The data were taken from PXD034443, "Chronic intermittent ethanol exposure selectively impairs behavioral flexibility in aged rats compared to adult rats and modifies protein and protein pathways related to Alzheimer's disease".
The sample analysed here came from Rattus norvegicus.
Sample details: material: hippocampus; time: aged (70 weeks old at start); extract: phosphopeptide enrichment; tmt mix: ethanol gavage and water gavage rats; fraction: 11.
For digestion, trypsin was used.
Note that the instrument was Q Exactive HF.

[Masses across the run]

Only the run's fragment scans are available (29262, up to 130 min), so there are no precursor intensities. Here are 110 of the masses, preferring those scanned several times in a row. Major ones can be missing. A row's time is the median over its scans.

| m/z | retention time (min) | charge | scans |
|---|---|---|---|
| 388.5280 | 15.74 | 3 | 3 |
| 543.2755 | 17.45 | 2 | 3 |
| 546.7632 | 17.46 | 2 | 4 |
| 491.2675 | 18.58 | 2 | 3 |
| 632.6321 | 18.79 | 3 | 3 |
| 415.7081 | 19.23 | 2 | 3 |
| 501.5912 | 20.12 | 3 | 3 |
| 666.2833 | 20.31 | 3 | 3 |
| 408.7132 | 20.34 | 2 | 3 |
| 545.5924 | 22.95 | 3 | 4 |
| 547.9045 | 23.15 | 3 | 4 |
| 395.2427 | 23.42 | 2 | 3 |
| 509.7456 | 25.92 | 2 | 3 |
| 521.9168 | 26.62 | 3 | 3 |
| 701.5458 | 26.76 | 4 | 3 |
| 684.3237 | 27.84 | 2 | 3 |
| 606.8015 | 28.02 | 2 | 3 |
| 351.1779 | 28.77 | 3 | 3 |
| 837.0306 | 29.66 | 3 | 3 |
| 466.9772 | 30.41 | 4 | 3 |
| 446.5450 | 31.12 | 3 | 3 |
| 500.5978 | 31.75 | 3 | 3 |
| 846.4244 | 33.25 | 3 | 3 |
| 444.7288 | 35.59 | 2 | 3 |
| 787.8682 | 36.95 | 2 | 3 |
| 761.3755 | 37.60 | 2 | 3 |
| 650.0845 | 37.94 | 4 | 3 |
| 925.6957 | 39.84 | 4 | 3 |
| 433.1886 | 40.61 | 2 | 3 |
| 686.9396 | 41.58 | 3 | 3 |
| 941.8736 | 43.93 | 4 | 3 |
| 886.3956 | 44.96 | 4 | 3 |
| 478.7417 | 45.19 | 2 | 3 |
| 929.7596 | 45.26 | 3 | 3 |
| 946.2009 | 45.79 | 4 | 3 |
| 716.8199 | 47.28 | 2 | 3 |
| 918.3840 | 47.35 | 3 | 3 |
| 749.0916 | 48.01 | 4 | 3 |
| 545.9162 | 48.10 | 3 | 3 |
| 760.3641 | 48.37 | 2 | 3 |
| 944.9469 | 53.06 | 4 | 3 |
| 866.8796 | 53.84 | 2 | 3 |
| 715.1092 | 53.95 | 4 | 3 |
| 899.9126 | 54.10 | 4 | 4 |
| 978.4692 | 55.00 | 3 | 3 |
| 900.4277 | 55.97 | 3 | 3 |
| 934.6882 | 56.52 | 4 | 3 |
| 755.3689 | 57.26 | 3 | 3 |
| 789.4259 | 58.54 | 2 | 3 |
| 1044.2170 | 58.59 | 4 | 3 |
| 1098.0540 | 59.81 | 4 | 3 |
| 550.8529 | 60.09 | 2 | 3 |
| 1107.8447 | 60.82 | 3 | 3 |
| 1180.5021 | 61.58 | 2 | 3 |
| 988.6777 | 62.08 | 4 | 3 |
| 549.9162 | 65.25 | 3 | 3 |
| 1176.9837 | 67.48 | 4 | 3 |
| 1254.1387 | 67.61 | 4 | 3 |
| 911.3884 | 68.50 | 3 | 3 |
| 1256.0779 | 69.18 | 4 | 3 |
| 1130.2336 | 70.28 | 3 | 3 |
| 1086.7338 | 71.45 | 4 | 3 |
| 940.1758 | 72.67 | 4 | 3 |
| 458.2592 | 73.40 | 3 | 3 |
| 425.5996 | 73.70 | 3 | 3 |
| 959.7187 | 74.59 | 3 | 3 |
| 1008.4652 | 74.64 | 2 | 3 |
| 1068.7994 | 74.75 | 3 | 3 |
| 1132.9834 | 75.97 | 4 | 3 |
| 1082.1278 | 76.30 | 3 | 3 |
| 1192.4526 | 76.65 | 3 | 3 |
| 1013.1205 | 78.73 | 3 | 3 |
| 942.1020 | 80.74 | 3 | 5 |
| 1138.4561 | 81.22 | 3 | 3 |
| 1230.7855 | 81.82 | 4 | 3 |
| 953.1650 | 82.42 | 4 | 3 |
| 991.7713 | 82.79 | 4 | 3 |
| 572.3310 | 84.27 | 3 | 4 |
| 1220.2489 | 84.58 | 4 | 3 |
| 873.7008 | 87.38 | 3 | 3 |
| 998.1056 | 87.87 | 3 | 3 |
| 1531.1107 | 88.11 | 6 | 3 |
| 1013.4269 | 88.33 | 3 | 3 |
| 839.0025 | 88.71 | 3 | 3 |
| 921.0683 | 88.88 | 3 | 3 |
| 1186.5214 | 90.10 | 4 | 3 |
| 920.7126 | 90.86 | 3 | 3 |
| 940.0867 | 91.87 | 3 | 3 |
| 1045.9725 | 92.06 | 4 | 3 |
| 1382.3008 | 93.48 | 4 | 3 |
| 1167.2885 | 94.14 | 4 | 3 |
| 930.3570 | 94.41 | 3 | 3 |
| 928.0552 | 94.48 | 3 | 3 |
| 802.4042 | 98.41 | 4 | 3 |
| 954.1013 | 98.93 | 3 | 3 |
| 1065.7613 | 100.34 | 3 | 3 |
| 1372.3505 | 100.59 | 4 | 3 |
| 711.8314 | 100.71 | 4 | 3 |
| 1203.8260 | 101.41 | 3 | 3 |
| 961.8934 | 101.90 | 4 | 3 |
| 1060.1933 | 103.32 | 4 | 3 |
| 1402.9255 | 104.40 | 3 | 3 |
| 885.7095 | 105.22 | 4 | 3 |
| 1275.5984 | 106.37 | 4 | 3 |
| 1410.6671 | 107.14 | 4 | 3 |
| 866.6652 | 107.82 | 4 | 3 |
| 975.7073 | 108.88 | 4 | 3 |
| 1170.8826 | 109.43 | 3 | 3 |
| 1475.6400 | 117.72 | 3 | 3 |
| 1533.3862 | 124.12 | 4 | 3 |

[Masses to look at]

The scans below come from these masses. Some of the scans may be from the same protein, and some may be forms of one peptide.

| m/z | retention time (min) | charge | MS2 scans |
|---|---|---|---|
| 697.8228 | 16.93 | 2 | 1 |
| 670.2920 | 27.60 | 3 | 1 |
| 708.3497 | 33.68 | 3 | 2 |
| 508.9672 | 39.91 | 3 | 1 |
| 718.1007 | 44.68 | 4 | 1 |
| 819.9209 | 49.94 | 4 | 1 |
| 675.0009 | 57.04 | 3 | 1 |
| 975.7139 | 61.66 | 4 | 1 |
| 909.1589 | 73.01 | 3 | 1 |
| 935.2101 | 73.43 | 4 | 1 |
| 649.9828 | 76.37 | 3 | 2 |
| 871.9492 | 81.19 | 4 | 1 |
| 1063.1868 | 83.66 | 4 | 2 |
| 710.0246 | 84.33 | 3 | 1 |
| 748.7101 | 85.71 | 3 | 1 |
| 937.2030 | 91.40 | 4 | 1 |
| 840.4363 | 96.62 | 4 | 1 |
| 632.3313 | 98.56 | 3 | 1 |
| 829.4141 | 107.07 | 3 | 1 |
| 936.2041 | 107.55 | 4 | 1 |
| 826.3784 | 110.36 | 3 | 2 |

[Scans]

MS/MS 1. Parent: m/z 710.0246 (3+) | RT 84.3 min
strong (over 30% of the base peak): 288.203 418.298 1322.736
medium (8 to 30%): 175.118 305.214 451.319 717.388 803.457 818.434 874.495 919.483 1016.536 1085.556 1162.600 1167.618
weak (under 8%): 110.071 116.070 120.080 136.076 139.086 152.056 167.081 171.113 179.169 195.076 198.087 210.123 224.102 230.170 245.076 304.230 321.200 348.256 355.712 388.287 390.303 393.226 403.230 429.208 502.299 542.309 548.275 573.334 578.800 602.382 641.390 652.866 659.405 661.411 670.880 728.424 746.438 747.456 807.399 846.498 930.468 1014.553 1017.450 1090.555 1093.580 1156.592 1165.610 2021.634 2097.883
Best candidate: [TMTpro]-LPSGSGAAS[Phospho]PTTGSAVDIR (99%)
From: AHNAK nucleoprotein (Ahnak, A0ABK0LFP9)
Identified fragments: 171.113 = int(AV), 175.118 = y1, 288.203 = y2, 305.214 = intact tag, 390.303 = a1, 403.230 = y3, 418.298 = b1, 502.299 = y4, 573.334 = y5, 578.800 = y12-H3PO4++, 602.382 = b3, 641.390 = b4-H2O, 659.405 = b4, 717.388 = y7, 728.424 = b5-H2O, 746.438 = b5, 803.457 = b6, 818.434 = y8, 846.498 = a7, 874.495 = b7, 919.483 = y9, 1014.553 = b9-H3PO4, 1016.536 = y10, 1085.556 = y11-H3PO4, 1156.592 = y12-H3PO4

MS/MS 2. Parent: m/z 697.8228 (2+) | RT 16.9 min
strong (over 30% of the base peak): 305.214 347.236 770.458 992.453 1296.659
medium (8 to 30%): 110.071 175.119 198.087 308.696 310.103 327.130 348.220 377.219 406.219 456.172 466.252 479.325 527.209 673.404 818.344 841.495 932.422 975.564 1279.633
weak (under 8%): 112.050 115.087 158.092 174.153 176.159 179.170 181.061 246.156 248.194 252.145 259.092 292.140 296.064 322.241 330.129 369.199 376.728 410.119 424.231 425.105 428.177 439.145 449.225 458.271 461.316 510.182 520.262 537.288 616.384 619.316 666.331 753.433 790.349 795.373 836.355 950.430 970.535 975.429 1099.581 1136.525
Best candidate: [TMTpro]-S[Phospho]QEEAPGHR (90%)
From: Neurosecretory protein VGF (Vgf, P20156)
Identified fragments: 110.071 = H immonium, 158.092 = y1-NH3, 175.119 = y1, 305.214 = intact tag, 369.199 = y3, 449.225 = y4-NH3, 466.252 = y4, 520.262 = y5-NH3, 537.288 = y5, 666.331 = y6, 795.373 = y7

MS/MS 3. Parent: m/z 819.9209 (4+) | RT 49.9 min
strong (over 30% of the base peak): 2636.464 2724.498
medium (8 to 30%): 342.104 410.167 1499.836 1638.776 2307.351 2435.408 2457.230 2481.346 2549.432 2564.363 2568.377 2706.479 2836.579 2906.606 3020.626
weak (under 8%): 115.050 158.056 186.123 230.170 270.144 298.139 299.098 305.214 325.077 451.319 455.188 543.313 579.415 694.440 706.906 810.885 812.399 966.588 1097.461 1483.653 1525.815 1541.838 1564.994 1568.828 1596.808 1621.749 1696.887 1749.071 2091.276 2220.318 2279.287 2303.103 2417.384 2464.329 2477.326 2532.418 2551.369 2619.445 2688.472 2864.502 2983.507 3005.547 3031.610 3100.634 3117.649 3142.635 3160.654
Best candidate: no confident match

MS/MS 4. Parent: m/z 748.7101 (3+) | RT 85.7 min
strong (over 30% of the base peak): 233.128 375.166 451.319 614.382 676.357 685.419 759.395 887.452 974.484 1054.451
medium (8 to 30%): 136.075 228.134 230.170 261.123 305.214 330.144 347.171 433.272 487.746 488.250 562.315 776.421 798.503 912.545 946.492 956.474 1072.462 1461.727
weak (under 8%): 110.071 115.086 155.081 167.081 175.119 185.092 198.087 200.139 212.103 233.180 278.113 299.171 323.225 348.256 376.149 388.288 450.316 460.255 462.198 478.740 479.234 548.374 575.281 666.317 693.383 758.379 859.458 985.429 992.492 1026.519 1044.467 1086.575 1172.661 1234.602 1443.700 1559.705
Best candidate: [TMTpro]-QENT[Phospho]QSPYNLAYK[TMTpro] (98%)
From: Renin receptor (Atp6ap2, Q6AXS4)
Identified fragments: 136.075 = Y immonium, 167.081 = int(SP-H2O), 185.092 = int(SP), 200.139 = int(NL-CO), 228.134 = int(NL), 233.128 = int(PY-CO), 261.123 = int(PY), 278.113 = int(YN), 299.171 = int(NLA), 305.214 = intact tag, 375.166 = int(PYN), 433.272 = b1, 451.319 = y1, 462.198 = int(SPYN), 488.250 = int(PYNL), 562.315 = b2, 614.382 = y2, 676.357 = b3, 685.419 = y3, 759.395 = b4-H3PO4, 798.503 = y4, 887.452 = b5-H3PO4, 912.545 = y5, 974.484 = b6-H3PO4, 985.429 = b5, 1044.467 = a6, 1054.451 = b6-H2O, 1072.462 = b6, 1172.661 = y7, 1234.602 = b8-H3PO4, 1461.727 = b10-H3PO4, 1559.705 = b10

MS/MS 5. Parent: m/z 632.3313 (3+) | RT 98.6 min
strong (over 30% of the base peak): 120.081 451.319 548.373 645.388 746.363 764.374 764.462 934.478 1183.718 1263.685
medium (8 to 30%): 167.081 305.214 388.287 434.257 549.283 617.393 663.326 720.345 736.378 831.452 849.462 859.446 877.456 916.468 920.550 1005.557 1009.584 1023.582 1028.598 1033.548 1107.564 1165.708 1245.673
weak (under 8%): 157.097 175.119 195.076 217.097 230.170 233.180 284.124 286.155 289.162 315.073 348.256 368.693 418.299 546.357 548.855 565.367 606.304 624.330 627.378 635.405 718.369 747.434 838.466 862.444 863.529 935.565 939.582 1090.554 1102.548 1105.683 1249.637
Best candidate: [TMTpro]-EDGGTLGVFS[Phospho]PK[TMTpro] (99%)
From: Kinesin-like protein KIF1A (Kif1a, F1M4A4) (or a close relative)
Identified fragments: 120.081 = F immonium, 157.097 = int(GV), 305.214 = intact tag, 315.073 = int(FS[Phospho]), 434.257 = b1, 451.319 = y1, 548.373 = y2, 549.283 = b2, 606.304 = b3, 617.393 = y3-H3PO4, 663.326 = b4, 736.378 = a5, 746.363 = b5-H2O, 764.374 = b5, 764.462 = y4-H3PO4, 849.462 = a6, 859.446 = b6-H2O, 862.444 = y4, 863.529 = y5-H3PO4, 877.456 = b6, 916.468 = b7-H2O, 920.550 = y6-H3PO4, 934.478 = b7, 1005.557 = a8, 1033.548 = b8, 1249.637 = b10-H3PO4

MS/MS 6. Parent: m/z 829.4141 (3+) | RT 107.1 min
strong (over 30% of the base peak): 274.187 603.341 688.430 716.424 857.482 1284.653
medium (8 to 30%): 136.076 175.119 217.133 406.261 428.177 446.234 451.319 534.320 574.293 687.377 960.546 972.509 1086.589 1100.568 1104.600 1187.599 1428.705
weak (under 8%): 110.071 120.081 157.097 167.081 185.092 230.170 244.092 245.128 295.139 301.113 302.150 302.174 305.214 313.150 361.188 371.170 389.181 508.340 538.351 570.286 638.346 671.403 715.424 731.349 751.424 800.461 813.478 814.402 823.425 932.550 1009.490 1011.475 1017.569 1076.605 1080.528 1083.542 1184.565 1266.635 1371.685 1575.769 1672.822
Best candidate: [TMTpro]-TQS[Phospho]LPFGSPSQN[Deamidated]GLLQGDVR (90%)
From: Adhesion G protein-coupled receptor A1 (Adgra1, A0ABK0LBU6)
Identified fragments: 120.081 = F immonium, 157.097 = int(SP-CO), 167.081 = int(SP-H2O), 175.119 = y1, 185.092 = int(SP), 217.133 = int(PF-CO), 244.092 = int(QN[Deamidated]), 245.128 = int(PF), 274.187 = y2, 295.139 = int(PSQ-H2O), 301.113 = int(QN[Deamidated]G), 302.150 = int(PFG), 305.214 = intact tag, 313.150 = int(PSQ), 389.181 = int(PFGS), 406.261 = b1, 428.177 = int(PSQN[Deamidated]), 446.234 = y4, 534.320 = b2, 574.293 = y5, 603.341 = b3-H3PO4, 687.377 = y6, 716.424 = b4-H3PO4, 800.461 = y7, 813.478 = b5-H3PO4, 814.402 = b4, 857.482 = y8, 960.546 = b6-H3PO4, 972.509 = y9, 1017.569 = b7-H3PO4, 1083.542 = y10-NH3, 1100.568 = y10, 1104.600 = b8-H3PO4, 1184.565 = b8-H2O, 1187.599 = y11, 1266.635 = y12-H2O, 1284.653 = y12, 1371.685 = y13, 1428.705 = y14, 1575.769 = y15, 1672.822 = y16

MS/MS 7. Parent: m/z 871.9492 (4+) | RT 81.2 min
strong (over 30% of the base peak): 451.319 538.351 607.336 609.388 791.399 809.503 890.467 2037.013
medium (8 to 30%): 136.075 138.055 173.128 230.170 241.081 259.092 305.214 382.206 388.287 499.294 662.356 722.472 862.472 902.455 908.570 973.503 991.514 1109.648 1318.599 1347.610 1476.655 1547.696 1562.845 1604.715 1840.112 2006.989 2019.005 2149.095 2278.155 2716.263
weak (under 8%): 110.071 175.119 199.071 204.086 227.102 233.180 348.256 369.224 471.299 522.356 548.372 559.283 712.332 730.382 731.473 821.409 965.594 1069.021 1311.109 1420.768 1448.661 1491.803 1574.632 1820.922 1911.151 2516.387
Best candidate: [TMTpro]-GHYEVTGS[Phospho]DDEAGK[TMTpro]LQGSGVSLASK[TMTpro] (98%)
From: AHNAK nucleoprotein (Ahnak, A0ABK0LFP9)
Identified fragments: 110.071 = H immonium, 136.075 = Y immonium, 305.214 = intact tag, 451.319 = y1, 471.299 = a2, 499.294 = b2, 538.351 = y2, 559.283 = b8-H3PO4++, 609.388 = y3, 662.356 = b3, 712.332 = b14+++, 722.472 = y4, 731.473 = int(GK[TMTpro]LQ), 791.399 = b4, 809.503 = y5, 862.472 = a5, 890.467 = b5, 908.570 = y6, 965.594 = y7, 973.503 = b6-H2O, 991.514 = b6, 1109.648 = y9, 1347.610 = b10-H3PO4, 1476.655 = b11-H3PO4, 1547.696 = b12-H3PO4, 1574.632 = b11, 1604.715 = b13-H3PO4, 1840.112 = y13, 1911.151 = y14, 2037.013 = b14-H3PO4, 2278.155 = b16-H3PO4

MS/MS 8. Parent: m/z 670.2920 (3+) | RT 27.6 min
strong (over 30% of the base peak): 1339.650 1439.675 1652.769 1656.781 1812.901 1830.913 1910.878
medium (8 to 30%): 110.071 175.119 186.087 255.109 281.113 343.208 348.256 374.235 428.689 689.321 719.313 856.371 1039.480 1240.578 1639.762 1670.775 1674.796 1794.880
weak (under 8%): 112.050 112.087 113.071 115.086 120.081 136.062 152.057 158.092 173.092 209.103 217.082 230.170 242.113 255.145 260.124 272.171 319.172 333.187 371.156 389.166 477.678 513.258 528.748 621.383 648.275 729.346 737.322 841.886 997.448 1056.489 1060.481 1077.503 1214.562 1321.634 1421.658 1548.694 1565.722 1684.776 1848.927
Best candidate: [TMTpro]-S[Phospho]PQHYS[Phospho]RPGSESGR (90%)
From: Actin-binding LIM protein 2 (Ablim2, Q6KC51)
Identified fragments: 110.071 = H immonium, 112.087 = R-NH3 immonium, 158.092 = y1-NH3, 175.119 = y1, 319.172 = y3, 689.321 = y7, 997.448 = b5, 1077.503 = y10-H3PO4, 1214.562 = y11-H3PO4, 1439.675 = y13-H3PO4

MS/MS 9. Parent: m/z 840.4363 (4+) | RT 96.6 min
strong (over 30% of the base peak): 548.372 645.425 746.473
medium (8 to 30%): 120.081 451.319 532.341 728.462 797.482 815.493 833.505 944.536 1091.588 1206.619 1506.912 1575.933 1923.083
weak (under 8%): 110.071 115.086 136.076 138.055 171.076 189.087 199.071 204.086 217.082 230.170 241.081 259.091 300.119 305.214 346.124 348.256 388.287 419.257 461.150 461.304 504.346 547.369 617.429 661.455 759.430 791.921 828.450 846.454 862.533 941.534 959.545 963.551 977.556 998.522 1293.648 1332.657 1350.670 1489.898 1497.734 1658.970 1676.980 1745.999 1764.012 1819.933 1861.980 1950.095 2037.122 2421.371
Best candidate: [TMTpro]-GGLLTSEEDSGFSTS[Phospho]PK[TMTpro]DNSLPK[TMTpro] (80%); else [TMTpro]-GGLLTSEEDSGFST[Phospho]SPK[TMTpro]DNSLPK[TMTpro] (10%); else [TMTpro]-GGLLTSEEDSGFS[Phospho]TSPK[TMTpro]DNSLPK[TMTpro] (10%)
From: Zinc finger protein 148 (Znf148, Q62806)
Identified fragments, assuming the first: 120.081 = F immonium, 171.076 = int(TS-H2O), 189.087 = int(TS), 199.071 = int(SE-H2O), 217.082 = int(SE), 241.081 = int(EE-H2O), 259.091 = int(EE), 305.214 = intact tag, 346.124 = int(SEE), 419.257 = b2, 451.319 = y1, 461.150 = int(SEED), 504.346 = a3, 532.341 = b3, 548.372 = y2, 617.429 = a4, 645.425 = b4, 661.455 = y3, 728.462 = b5-H2O, 746.473 = b5, 759.430 = int(PK[TMTpro]DN), 815.493 = b6-H2O, 828.450 = y9-H2O++, 833.505 = b6, 862.533 = y5, 944.536 = b7-H2O, 959.545 = y6-H2O, 977.556 = y6, 1091.588 = b8, 1206.619 = b9, 1293.648 = b10, 1332.657 = b11-H2O, 1350.670 = b11, 1489.898 = y8-NH3, 1497.734 = b12, 1506.912 = y8, 1575.933 = y9-H3PO4, 1676.980 = y10-H3PO4, 1764.012 = y11-H3PO4, 1861.980 = y11

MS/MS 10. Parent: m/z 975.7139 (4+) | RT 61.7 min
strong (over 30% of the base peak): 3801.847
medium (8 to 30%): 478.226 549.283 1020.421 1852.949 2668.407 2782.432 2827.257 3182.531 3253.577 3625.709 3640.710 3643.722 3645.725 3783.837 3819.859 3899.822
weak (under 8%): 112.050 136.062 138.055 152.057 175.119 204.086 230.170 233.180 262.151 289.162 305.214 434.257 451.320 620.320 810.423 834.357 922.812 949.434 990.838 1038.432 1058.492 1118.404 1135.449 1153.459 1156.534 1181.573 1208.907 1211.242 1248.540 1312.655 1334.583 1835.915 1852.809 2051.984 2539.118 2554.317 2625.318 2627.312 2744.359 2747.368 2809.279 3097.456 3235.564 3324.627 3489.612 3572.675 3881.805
Best candidate: unidentified

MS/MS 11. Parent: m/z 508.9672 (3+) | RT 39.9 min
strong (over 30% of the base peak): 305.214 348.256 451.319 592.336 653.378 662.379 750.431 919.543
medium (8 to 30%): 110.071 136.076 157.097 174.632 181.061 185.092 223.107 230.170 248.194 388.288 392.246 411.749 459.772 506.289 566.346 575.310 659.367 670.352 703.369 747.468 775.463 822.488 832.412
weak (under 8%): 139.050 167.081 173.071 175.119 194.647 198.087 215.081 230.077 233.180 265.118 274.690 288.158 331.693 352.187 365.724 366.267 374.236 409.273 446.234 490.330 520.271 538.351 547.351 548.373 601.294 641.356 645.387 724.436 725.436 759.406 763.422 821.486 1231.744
Best candidate: K[TMTpro]GGDLPSDK[TMTpro] (90%); else [TMTpro]-KGGDLPSDK[TMTpro] (5%)
From: Neurofascin (Nfasc, P97685)
Identified fragments, assuming the first: 230.077 = int(GGD), 305.214 = intact tag, 331.693 = b4++, 451.319 = y1, 490.330 = b2, 547.351 = b3, 566.346 = y2, 653.378 = y3, 662.379 = b4, 747.468 = a5, 750.431 = y4, 775.463 = b5

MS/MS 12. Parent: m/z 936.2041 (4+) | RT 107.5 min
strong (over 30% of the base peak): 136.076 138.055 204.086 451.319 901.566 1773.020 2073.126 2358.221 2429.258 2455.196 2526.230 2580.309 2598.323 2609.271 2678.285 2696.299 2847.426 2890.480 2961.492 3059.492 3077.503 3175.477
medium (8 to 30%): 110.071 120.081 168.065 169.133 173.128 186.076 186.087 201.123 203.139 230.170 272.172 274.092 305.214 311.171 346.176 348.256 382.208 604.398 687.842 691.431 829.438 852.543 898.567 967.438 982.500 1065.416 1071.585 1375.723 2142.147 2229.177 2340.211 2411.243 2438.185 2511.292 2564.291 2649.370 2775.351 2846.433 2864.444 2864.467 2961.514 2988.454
Best candidate: [TMTpro]-K[TMTpro]DK[TMTpro]EETEGNES[Phospho]SEATS[Phospho]PVNAIYSLA (40%); else [TMTpro]-K[TMTpro]DK[TMTpro]EETEGNES[Phospho]SEATSPVNAIYS[Phospho]LA (15%); else [TMTpro]-K[TMTpro]DK[TMTpro]EETEGNESS[Phospho]EATS[Phospho]PVNAIYSLA (5%); else [TMTpro]-K[TMTpro]DK[TMTpro]EETEGNESSEATS[Phospho]PVNAIYS[Phospho]LA (5%)
From: Neurofascin (Nfasc, P97685), if the peptide is right
Identified fragments, assuming the first: 136.076 = Y immonium, 203.139 = y2, 305.214 = intact tag, 311.171 = int(PVN), 382.208 = int(PVNA), 852.543 = b2, 1071.585 = b11-H3PO4++, 1773.020 = b7, 2073.126 = b10, 2142.147 = b11-H3PO4, 2229.177 = b12-H3PO4, 2358.221 = b13-H3PO4, 2429.258 = b14-H3PO4, 2438.185 = b13-H2O

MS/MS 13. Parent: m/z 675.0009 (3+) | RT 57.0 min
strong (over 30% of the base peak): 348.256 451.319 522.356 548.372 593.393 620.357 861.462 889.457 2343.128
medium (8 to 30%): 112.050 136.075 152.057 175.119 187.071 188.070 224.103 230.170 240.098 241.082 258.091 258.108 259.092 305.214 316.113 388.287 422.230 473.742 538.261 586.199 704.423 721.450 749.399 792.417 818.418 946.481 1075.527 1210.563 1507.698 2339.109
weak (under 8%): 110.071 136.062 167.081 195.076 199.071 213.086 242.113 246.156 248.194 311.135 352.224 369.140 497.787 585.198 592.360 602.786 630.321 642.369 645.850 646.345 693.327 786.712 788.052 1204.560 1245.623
Best candidate: unassigned

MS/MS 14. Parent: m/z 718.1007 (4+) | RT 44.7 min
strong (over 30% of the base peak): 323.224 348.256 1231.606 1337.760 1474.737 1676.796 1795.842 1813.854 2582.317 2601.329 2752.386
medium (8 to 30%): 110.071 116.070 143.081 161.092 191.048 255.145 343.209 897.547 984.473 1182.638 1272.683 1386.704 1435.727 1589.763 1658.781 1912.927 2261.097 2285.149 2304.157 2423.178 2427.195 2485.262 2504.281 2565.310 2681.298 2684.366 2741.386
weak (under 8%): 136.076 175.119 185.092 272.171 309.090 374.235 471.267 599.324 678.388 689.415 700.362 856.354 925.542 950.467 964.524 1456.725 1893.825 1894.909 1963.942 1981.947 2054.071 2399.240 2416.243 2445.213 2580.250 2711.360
Best candidate: [TMTpro]-S[Phospho]TPSLSVHSDSRPPSSTYQQAPR (60%); else [TMTpro]-ST[Phospho]PSLSVHSDSRPPSSTYQQAPR (30%)
From: Actin-binding LIM protein 2 (Ablim2, Q6KC51)
Identified fragments, assuming the first: 110.071 = H immonium, 136.076 = Y immonium, 175.119 = y1, 255.145 = y2-NH3, 272.171 = y2, 343.209 = y3, 471.267 = y4, 599.324 = y5, 950.467 = y8, 1182.638 = b9-H3PO4, 1231.606 = y11, 1456.725 = y13-H2O, 1474.737 = y13, 1589.763 = y14, 1658.781 = y15-H2O, 1676.796 = y15, 1795.842 = y16-H2O, 1813.854 = y16, 1894.909 = y17-H2O, 1912.927 = y17, 1981.947 = y18-H2O

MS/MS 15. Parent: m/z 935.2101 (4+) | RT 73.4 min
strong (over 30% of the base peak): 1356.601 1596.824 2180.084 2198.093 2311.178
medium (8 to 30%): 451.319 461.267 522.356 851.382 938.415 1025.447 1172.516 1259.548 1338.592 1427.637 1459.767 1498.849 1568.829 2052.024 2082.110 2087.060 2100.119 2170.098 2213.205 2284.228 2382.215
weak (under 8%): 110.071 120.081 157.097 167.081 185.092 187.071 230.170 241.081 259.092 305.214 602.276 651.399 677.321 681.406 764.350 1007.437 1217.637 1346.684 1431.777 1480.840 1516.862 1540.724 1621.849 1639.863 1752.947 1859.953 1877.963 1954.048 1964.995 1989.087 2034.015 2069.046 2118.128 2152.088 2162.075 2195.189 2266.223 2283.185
Best candidate: [TMTpro]-SS[Phospho]PK[TMTpro]EELHPTTSSQLAPSFSSSSSSSSGPR (80%); else [TMTpro]-S[Phospho]SPK[TMTpro]EELHPTTSSQLAPSFSSSSSSSSGPR (20%)
From: Signal-induced proliferation-associated 1-like protein 1 (Sipa1l1, O35412)
Identified fragments, assuming the first: 110.071 = H immonium, 120.081 = F immonium, 157.097 = int(PS-CO), 167.081 = int(PS-H2O), 185.092 = int(PS), 241.081 = int(EE-H2O), 259.092 = int(EE), 305.214 = intact tag, 461.267 = b2-H3PO4, 602.276 = int(PTTSSQ), 677.321 = y7, 764.350 = y8, 851.382 = y9, 938.415 = y10, 1007.437 = y11-H2O, 1025.447 = y11, 1172.516 = y12, 1217.637 = b5, 1259.548 = y13, 1338.592 = y14-H2O, 1346.684 = b6, 1356.601 = y14, 1427.637 = y15, 1431.777 = a7, 1459.767 = b7, 1498.849 = b8-H3PO4, 1540.724 = y16, 1568.829 = a8, 1596.824 = b8, 1877.963 = b11-H2O, 1964.995 = b12-H2O, 2052.024 = b13-H2O, 2100.119 = b14-H3PO4, 2170.098 = a14, 2180.084 = b14-H2O, 2198.093 = b14, 2213.205 = b15-H3PO4, 2283.185 = a15, 2284.228 = b16-H3PO4, 2311.178 = b15, 2382.215 = b16

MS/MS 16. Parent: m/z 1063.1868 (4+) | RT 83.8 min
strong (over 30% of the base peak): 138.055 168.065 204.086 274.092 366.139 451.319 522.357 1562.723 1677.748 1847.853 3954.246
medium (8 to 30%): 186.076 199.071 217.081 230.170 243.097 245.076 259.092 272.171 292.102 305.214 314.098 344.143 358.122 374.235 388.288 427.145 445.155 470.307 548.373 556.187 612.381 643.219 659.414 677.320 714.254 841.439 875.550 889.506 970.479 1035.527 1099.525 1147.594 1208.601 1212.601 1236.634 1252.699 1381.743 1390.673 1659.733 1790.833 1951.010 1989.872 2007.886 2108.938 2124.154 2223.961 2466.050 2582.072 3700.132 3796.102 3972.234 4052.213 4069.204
Best candidate: [Acetyl]-AEDSESAAS[Phospho]QQSLELDDQDTC[Carbamidomethyl]GIDGDNEEETEHAK[TMTpro] (40%); else [Acetyl]-AEDSES[Phospho]AASQQSLELDDQDTC[Carbamidomethyl]GIDGDNEEETEHAK[TMTpro] (25%); else [Acetyl]-AEDSESAASQQS[Phospho]LELDDQDTC[Carbamidomethyl]GIDGDNEEETEHAK[TMTpro] (20%); else [Acetyl]-AEDS[Phospho]ESAASQQSLELDDQDTC[Carbamidomethyl]GIDGDNEEETEHAK[TMTpro] (10%)
From: Glycylpeptide N-tetradecanoyltransferase (Nmt2, A0A8I5ZLL5)
Identified fragments, assuming the first: 199.071 = int(SE-H2O), 217.081 = int(SE), 243.097 = b2, 245.076 = int(ED), 259.092 = int(EE), 305.214 = intact tag, 344.143 = int(LDD), 358.122 = b3, 427.145 = b4-H2O, 445.155 = b4, 451.319 = y1, 522.357 = y2, 556.187 = b5-H2O, 643.219 = b6-H2O, 659.414 = y3, 714.254 = b7-H2O, 889.506 = y5, 1147.594 = y7, 1390.673 = y9, 1562.723 = y11, 1659.733 = y12-H2O, 1677.748 = y12, 1790.833 = y13, 1847.853 = y14, 1989.872 = y15-H2O, 2007.886 = y15, 2108.938 = y16, 2223.961 = y17, 2582.072 = y20

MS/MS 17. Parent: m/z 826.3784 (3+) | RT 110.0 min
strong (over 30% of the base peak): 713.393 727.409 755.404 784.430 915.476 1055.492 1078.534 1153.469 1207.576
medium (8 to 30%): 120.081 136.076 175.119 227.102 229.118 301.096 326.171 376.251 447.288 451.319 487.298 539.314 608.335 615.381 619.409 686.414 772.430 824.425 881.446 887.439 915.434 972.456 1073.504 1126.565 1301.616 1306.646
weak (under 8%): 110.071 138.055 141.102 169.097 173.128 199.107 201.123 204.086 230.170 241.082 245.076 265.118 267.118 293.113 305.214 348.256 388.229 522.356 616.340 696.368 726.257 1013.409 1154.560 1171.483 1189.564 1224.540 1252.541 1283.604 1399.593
Best candidate: [TMTpro]-AYS[Phospho]FC[Carbamidomethyl]GTVEYMAPEVVNR (99%)
From: Ribosomal protein S6 kinase alpha-1 (Rps6ka1, Q63531)
Identified fragments: 120.081 = F immonium, 136.076 = Y immonium, 141.102 = int(AP-CO), 169.097 = int(AP), 173.128 = int(TV-CO), 175.119 = y1, 199.107 = int(PE-CO), 201.123 = int(TV), 227.102 = int(PE), 229.118 = int(VE), 265.118 = int(EY-CO), 293.113 = int(EY), 305.214 = intact tag, 326.171 = int(PEV), 348.256 = a1, 376.251 = b1, 388.229 = y3, 487.298 = y4, 539.314 = b2, 608.335 = b3-H3PO4, 616.340 = y5, 696.368 = y6-NH3, 713.393 = y6, 755.404 = b4-H3PO4, 784.430 = y7, 915.434 = b5-H3PO4, 915.476 = y8, 972.456 = b6-H3PO4, 1013.409 = b5, 1073.504 = b7-H3PO4, 1078.534 = y9, 1153.469 = b7-H2O, 1171.483 = b7, 1189.564 = y10-H2O, 1207.576 = y10, 1252.541 = b8-H2O, 1301.616 = b9-H3PO4, 1306.646 = y11, 1399.593 = b9

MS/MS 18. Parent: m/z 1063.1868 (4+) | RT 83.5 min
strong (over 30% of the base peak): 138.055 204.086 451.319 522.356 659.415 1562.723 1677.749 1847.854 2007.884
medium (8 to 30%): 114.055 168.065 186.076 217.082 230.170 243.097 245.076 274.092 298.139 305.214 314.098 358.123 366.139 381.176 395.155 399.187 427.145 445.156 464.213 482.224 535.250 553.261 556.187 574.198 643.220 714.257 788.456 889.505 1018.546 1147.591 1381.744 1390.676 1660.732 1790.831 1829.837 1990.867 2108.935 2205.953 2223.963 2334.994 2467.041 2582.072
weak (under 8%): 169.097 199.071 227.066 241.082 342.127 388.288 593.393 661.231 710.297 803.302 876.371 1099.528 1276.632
Best candidate: [Acetyl]-AEDSESAAS[Phospho]QQSLELDDQDTC[Carbamidomethyl]GIDGDNEEETEHAK[TMTpro] (50%); else [Acetyl]-AEDSESAASQQS[Phospho]LELDDQDTC[Carbamidomethyl]GIDGDNEEETEHAK[TMTpro] (40%); else [Acetyl]-AEDSESAASQQSLELDDQDT[Phospho]C[Carbamidomethyl]GIDGDNEEETEHAK[TMTpro] (5%)
From: Glycylpeptide N-tetradecanoyltransferase (Nmt2, A0A8I5ZLL5)
Identified fragments, assuming the first: 114.055 = b1, 199.071 = int(SE-H2O), 217.082 = int(SE), 227.066 = int(ED-H2O), 243.097 = b2, 245.076 = int(ED), 305.214 = intact tag, 358.123 = b3, 427.145 = b4-H2O, 445.156 = b4, 451.319 = y1, 522.356 = y2, 556.187 = b5-H2O, 574.198 = b5, 643.220 = b6-H2O, 659.415 = y3, 661.231 = b6, 714.257 = b7-H2O, 788.456 = y4, 803.302 = b8, 889.505 = y5, 1018.546 = y6, 1147.591 = y7, 1276.632 = y8, 1390.676 = y9, 1562.723 = y11, 1660.732 = y12-NH3, 1677.749 = y12, 1790.831 = y13, 1829.837 = y14-H2O, 1847.854 = y14, 1990.867 = y15-NH3, 2007.884 = y15, 2108.935 = y16, 2205.953 = y17-H2O, 2223.963 = y17, 2334.994 = y18-NH3, 2467.041 = y19, 2582.072 = y20

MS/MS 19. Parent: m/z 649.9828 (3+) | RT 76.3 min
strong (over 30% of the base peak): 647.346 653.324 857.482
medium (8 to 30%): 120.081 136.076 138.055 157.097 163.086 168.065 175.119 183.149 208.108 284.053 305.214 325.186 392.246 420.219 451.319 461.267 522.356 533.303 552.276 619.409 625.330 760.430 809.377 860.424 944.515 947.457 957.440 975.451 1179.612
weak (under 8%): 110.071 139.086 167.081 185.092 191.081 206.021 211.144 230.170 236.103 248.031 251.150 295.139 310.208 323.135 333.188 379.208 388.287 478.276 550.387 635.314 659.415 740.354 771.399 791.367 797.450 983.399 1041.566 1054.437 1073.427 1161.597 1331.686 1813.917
Best candidate: [TMTpro]-SC[Carbamidomethyl]TSS[Phospho]PSPLNLSSAR (90%)
From: Zinc finger E-box-binding homeobox 1 (Zeb1, Q62947)
Identified fragments: 157.097 = int(PS-CO), 167.081 = int(PS-H2O), 175.119 = y1, 183.149 = int(PL-CO), 185.092 = int(PS), 211.144 = int(PL), 305.214 = intact tag, 325.186 = int(PLN), 333.188 = y3, 392.246 = b1, 420.219 = y4, 533.303 = y5, 552.276 = b2, 625.330 = a3, 635.314 = b3-H2O, 647.346 = y6, 653.324 = b3, 740.354 = b4, 760.430 = y7, 809.377 = b5-H3PO4, 857.482 = y8, 944.515 = y9, 1041.566 = y10, 1073.427 = b7-H2O

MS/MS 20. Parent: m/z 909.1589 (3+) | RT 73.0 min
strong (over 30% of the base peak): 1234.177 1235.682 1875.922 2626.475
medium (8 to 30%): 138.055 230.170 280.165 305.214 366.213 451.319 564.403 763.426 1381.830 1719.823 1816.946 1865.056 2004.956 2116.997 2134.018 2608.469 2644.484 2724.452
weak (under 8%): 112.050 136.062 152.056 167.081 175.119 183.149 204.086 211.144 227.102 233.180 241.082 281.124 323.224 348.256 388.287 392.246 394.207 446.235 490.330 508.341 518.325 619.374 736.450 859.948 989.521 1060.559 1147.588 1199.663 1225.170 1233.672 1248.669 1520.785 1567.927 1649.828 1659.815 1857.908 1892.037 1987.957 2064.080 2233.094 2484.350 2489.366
Best candidate: [TMTpro]-GGVTGSPEASVSGS[Phospho]K[TMTpro]GDLK[TMTpro] (50%); else [TMTpro]-GGVTGSPEASVS[Phospho]GSK[TMTpro]GDLK[TMTpro] (45%)
From: AHNAK nucleoprotein (Ahnak, A0ABK0LFP9)
Identified fragments, assuming the first: 305.214 = intact tag, 451.319 = y1, 490.330 = a3, 518.325 = b3, 564.403 = y2, 619.374 = b4, 736.450 = y4, 763.426 = b6, 989.521 = b8, 1060.559 = b9, 1147.588 = b10, 1381.830 = y8-H3PO4, 1567.927 = y10-H3PO4, 1865.056 = y13-H3PO4, 1892.037 = b15-H3PO4, 2064.080 = b17-H3PO4

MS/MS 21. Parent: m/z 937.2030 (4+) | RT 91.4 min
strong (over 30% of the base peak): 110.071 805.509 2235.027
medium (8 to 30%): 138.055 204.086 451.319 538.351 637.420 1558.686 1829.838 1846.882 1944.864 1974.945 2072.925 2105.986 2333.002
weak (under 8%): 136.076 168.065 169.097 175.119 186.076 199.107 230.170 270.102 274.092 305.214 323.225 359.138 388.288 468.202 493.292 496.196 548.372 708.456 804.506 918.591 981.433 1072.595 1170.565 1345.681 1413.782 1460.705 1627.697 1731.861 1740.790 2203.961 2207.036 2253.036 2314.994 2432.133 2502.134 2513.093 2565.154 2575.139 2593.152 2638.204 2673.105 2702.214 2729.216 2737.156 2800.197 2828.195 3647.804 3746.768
Best candidate: [TMTpro]-STPS[Phospho]WQRSEDSLADQMEPTC[Carbamidomethyl]HLPAVSK[TMTpro] (60%); else [TMTpro]-STPSWQRS[Phospho]EDSLADQMEPTC[Carbamidomethyl]HLPAVSK[TMTpro] (35%)
From: Signal-induced proliferation-associated 1-like protein 1 (Sipa1l1, O35412)
Identified fragments, assuming the first: 110.071 = H immonium, 169.097 = int(PA), 199.107 = int(TP), 305.214 = intact tag, 359.138 = int(PTC[Carbamidomethyl]), 451.319 = y1, 493.292 = b2, 496.196 = int(PTC[Carbamidomethyl]H), 538.351 = y2, 637.420 = y3, 708.456 = y4, 805.509 = y5, 918.591 = y6, 1345.681 = b9-H3PO4, 1413.782 = y10, 1460.705 = b10-H3PO4, 1558.686 = b10, 1627.697 = b11-H2O, 1731.861 = b13-H3PO4, 1740.790 = b12-H2O, 1829.838 = b13, 1846.882 = b14-H3PO4, 1944.864 = b14, 1974.945 = b15-H3PO4, 2072.925 = b15, 2105.986 = b16-H3PO4, 2203.961 = b16, 2235.027 = b17-H3PO4, 2314.994 = b17-H2O, 2333.002 = b17, 2513.093 = b19-H2O, 2593.152 = b20-H3PO4, 2673.105 = b20-H2O, 2800.197 = a21, 2828.195 = b21

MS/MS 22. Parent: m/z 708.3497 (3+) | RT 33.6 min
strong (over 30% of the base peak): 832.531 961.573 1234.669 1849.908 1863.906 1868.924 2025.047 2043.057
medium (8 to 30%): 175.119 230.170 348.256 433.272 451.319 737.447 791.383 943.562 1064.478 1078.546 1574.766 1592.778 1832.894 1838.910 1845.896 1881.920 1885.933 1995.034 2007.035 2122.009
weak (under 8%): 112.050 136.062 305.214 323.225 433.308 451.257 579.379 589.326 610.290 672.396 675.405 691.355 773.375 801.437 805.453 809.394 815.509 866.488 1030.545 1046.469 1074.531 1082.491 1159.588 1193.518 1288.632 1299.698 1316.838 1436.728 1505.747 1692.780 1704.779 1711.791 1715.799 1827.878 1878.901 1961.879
Best candidate: [TMTpro]-QSS[Phospho]SDGTDEPAGK[TMTpro]R (55%); else [TMTpro]-QS[Phospho]SSDGTDEPAGK[TMTpro]R (35%); else [TMTpro]-QSSS[Phospho]DGTDEPAGK[TMTpro]R (5%)
From: ARB2 cotranscriptional regulator A (Arb2a, A0A1W2Q630)
Identified fragments, assuming the first: 175.119 = y1, 305.214 = intact tag, 433.272 = b1, 589.326 = y8++, 791.383 = b5-H3PO4, 815.509 = y5-NH3, 832.531 = y5, 943.562 = y6-H2O, 961.573 = y6, 1064.478 = b8-H3PO4, 1193.518 = b9-H3PO4, 1234.669 = y9, 1436.728 = y11, 1505.747 = y12-H3PO4, 1592.778 = y13-H3PO4

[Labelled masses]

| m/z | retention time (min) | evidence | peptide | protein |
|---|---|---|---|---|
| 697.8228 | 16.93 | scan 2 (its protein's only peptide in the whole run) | [TMTpro]-S[Phospho]QEEAPGHR | Vgf (rests on one peptide) |
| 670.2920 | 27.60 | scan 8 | [TMTpro]-S[Phospho]PQHYS[Phospho]RPGSESGR | Ablim2 |
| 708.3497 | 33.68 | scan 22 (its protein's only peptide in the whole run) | [TMTpro]-QSS[Phospho]SDGTDEPAGK[TMTpro]R (site uncertain) | Arb2a (rests on one peptide) |
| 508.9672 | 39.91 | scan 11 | K[TMTpro]GGDLPSDK[TMTpro] (site uncertain) | Nfasc |
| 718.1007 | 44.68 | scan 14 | [TMTpro]-S[Phospho]TPSLSVHSDSRPPSSTYQQAPR (site uncertain) | Ablim2 |
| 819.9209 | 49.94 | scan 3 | unlabelled | - |
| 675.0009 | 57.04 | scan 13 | unlabelled | - |
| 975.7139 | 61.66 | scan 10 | unlabelled | - |
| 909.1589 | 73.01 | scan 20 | [TMTpro]-GGVTGSPEASVSGS[Phospho]K[TMTpro]GDLK[TMTpro] (site uncertain) | Ahnak |
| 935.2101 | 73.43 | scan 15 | [TMTpro]-SS[Phospho]PK[TMTpro]EELHPTTSSQLAPSFSSSSSSSSGPR (site uncertain) | Sipa1l1 |
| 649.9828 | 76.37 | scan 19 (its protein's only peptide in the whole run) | [TMTpro]-SC[Carbamidomethyl]TSS[Phospho]PSPLNLSSAR | Zeb1 (rests on one peptide) |
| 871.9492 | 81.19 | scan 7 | [TMTpro]-GHYEVTGS[Phospho]DDEAGK[TMTpro]LQGSGVSLASK[TMTpro] | Ahnak |
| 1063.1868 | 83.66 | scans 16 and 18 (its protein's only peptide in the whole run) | [Acetyl]-AEDSESAAS[Phospho]QQSLELDDQDTC[Carbamidomethyl]GIDGDNEEETEHAK[TMTpro] (site uncertain) | Nmt2 (rests on one peptide) |
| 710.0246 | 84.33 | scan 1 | [TMTpro]-LPSGSGAAS[Phospho]PTTGSAVDIR | Ahnak |
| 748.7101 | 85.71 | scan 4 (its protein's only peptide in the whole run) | [TMTpro]-QENT[Phospho]QSPYNLAYK[TMTpro] | Atp6ap2 (rests on one peptide) |
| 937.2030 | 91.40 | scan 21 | [TMTpro]-STPS[Phospho]WQRSEDSLADQMEPTC[Carbamidomethyl]HLPAVSK[TMTpro] (site uncertain) | Sipa1l1 |
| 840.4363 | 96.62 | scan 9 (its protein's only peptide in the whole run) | [TMTpro]-GGLLTSEEDSGFSTS[Phospho]PK[TMTpro]DNSLPK[TMTpro] (site uncertain) | Znf148 (rests on one peptide) |
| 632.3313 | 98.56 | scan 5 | [TMTpro]-EDGGTLGVFS[Phospho]PK[TMTpro] | Kif1a (or a close relative) |
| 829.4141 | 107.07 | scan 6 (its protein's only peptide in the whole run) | [TMTpro]-TQS[Phospho]LPFGSPSQN[Deamidated]GLLQGDVR | Adgra1 (rests on one peptide) |
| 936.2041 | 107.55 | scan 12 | [TMTpro]-K[TMTpro]DK[TMTpro]EETEGNES[Phospho]SEATS[Phospho]PVNAIYSLA (only a guess) | Nfasc, if the peptide is right |
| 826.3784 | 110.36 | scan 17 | [TMTpro]-AYS[Phospho]FC[Carbamidomethyl]GTVEYMAPEVVNR | Rps6ka1 |

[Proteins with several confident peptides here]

- Scans 1, 7 and 20: 3 peptides of AHNAK nucleoprotein (Ahnak, A0ABK0LFP9). These scans cover residues 244-262, 5521-5539 and 5622-5646 of its 5678 residues.
- Scans 8 and 14: 2 peptides of Actin-binding LIM protein 2 (Ablim2, Q6KC51). These scans cover residues 383-419 of its 612 residues.
- Scans 15 and 21: 2 peptides of Signal-induced proliferation-associated 1-like protein 1 (Sipa1l1, O35412). These scans cover residues 1239-1265 and 1460-1489 of its 1822 residues.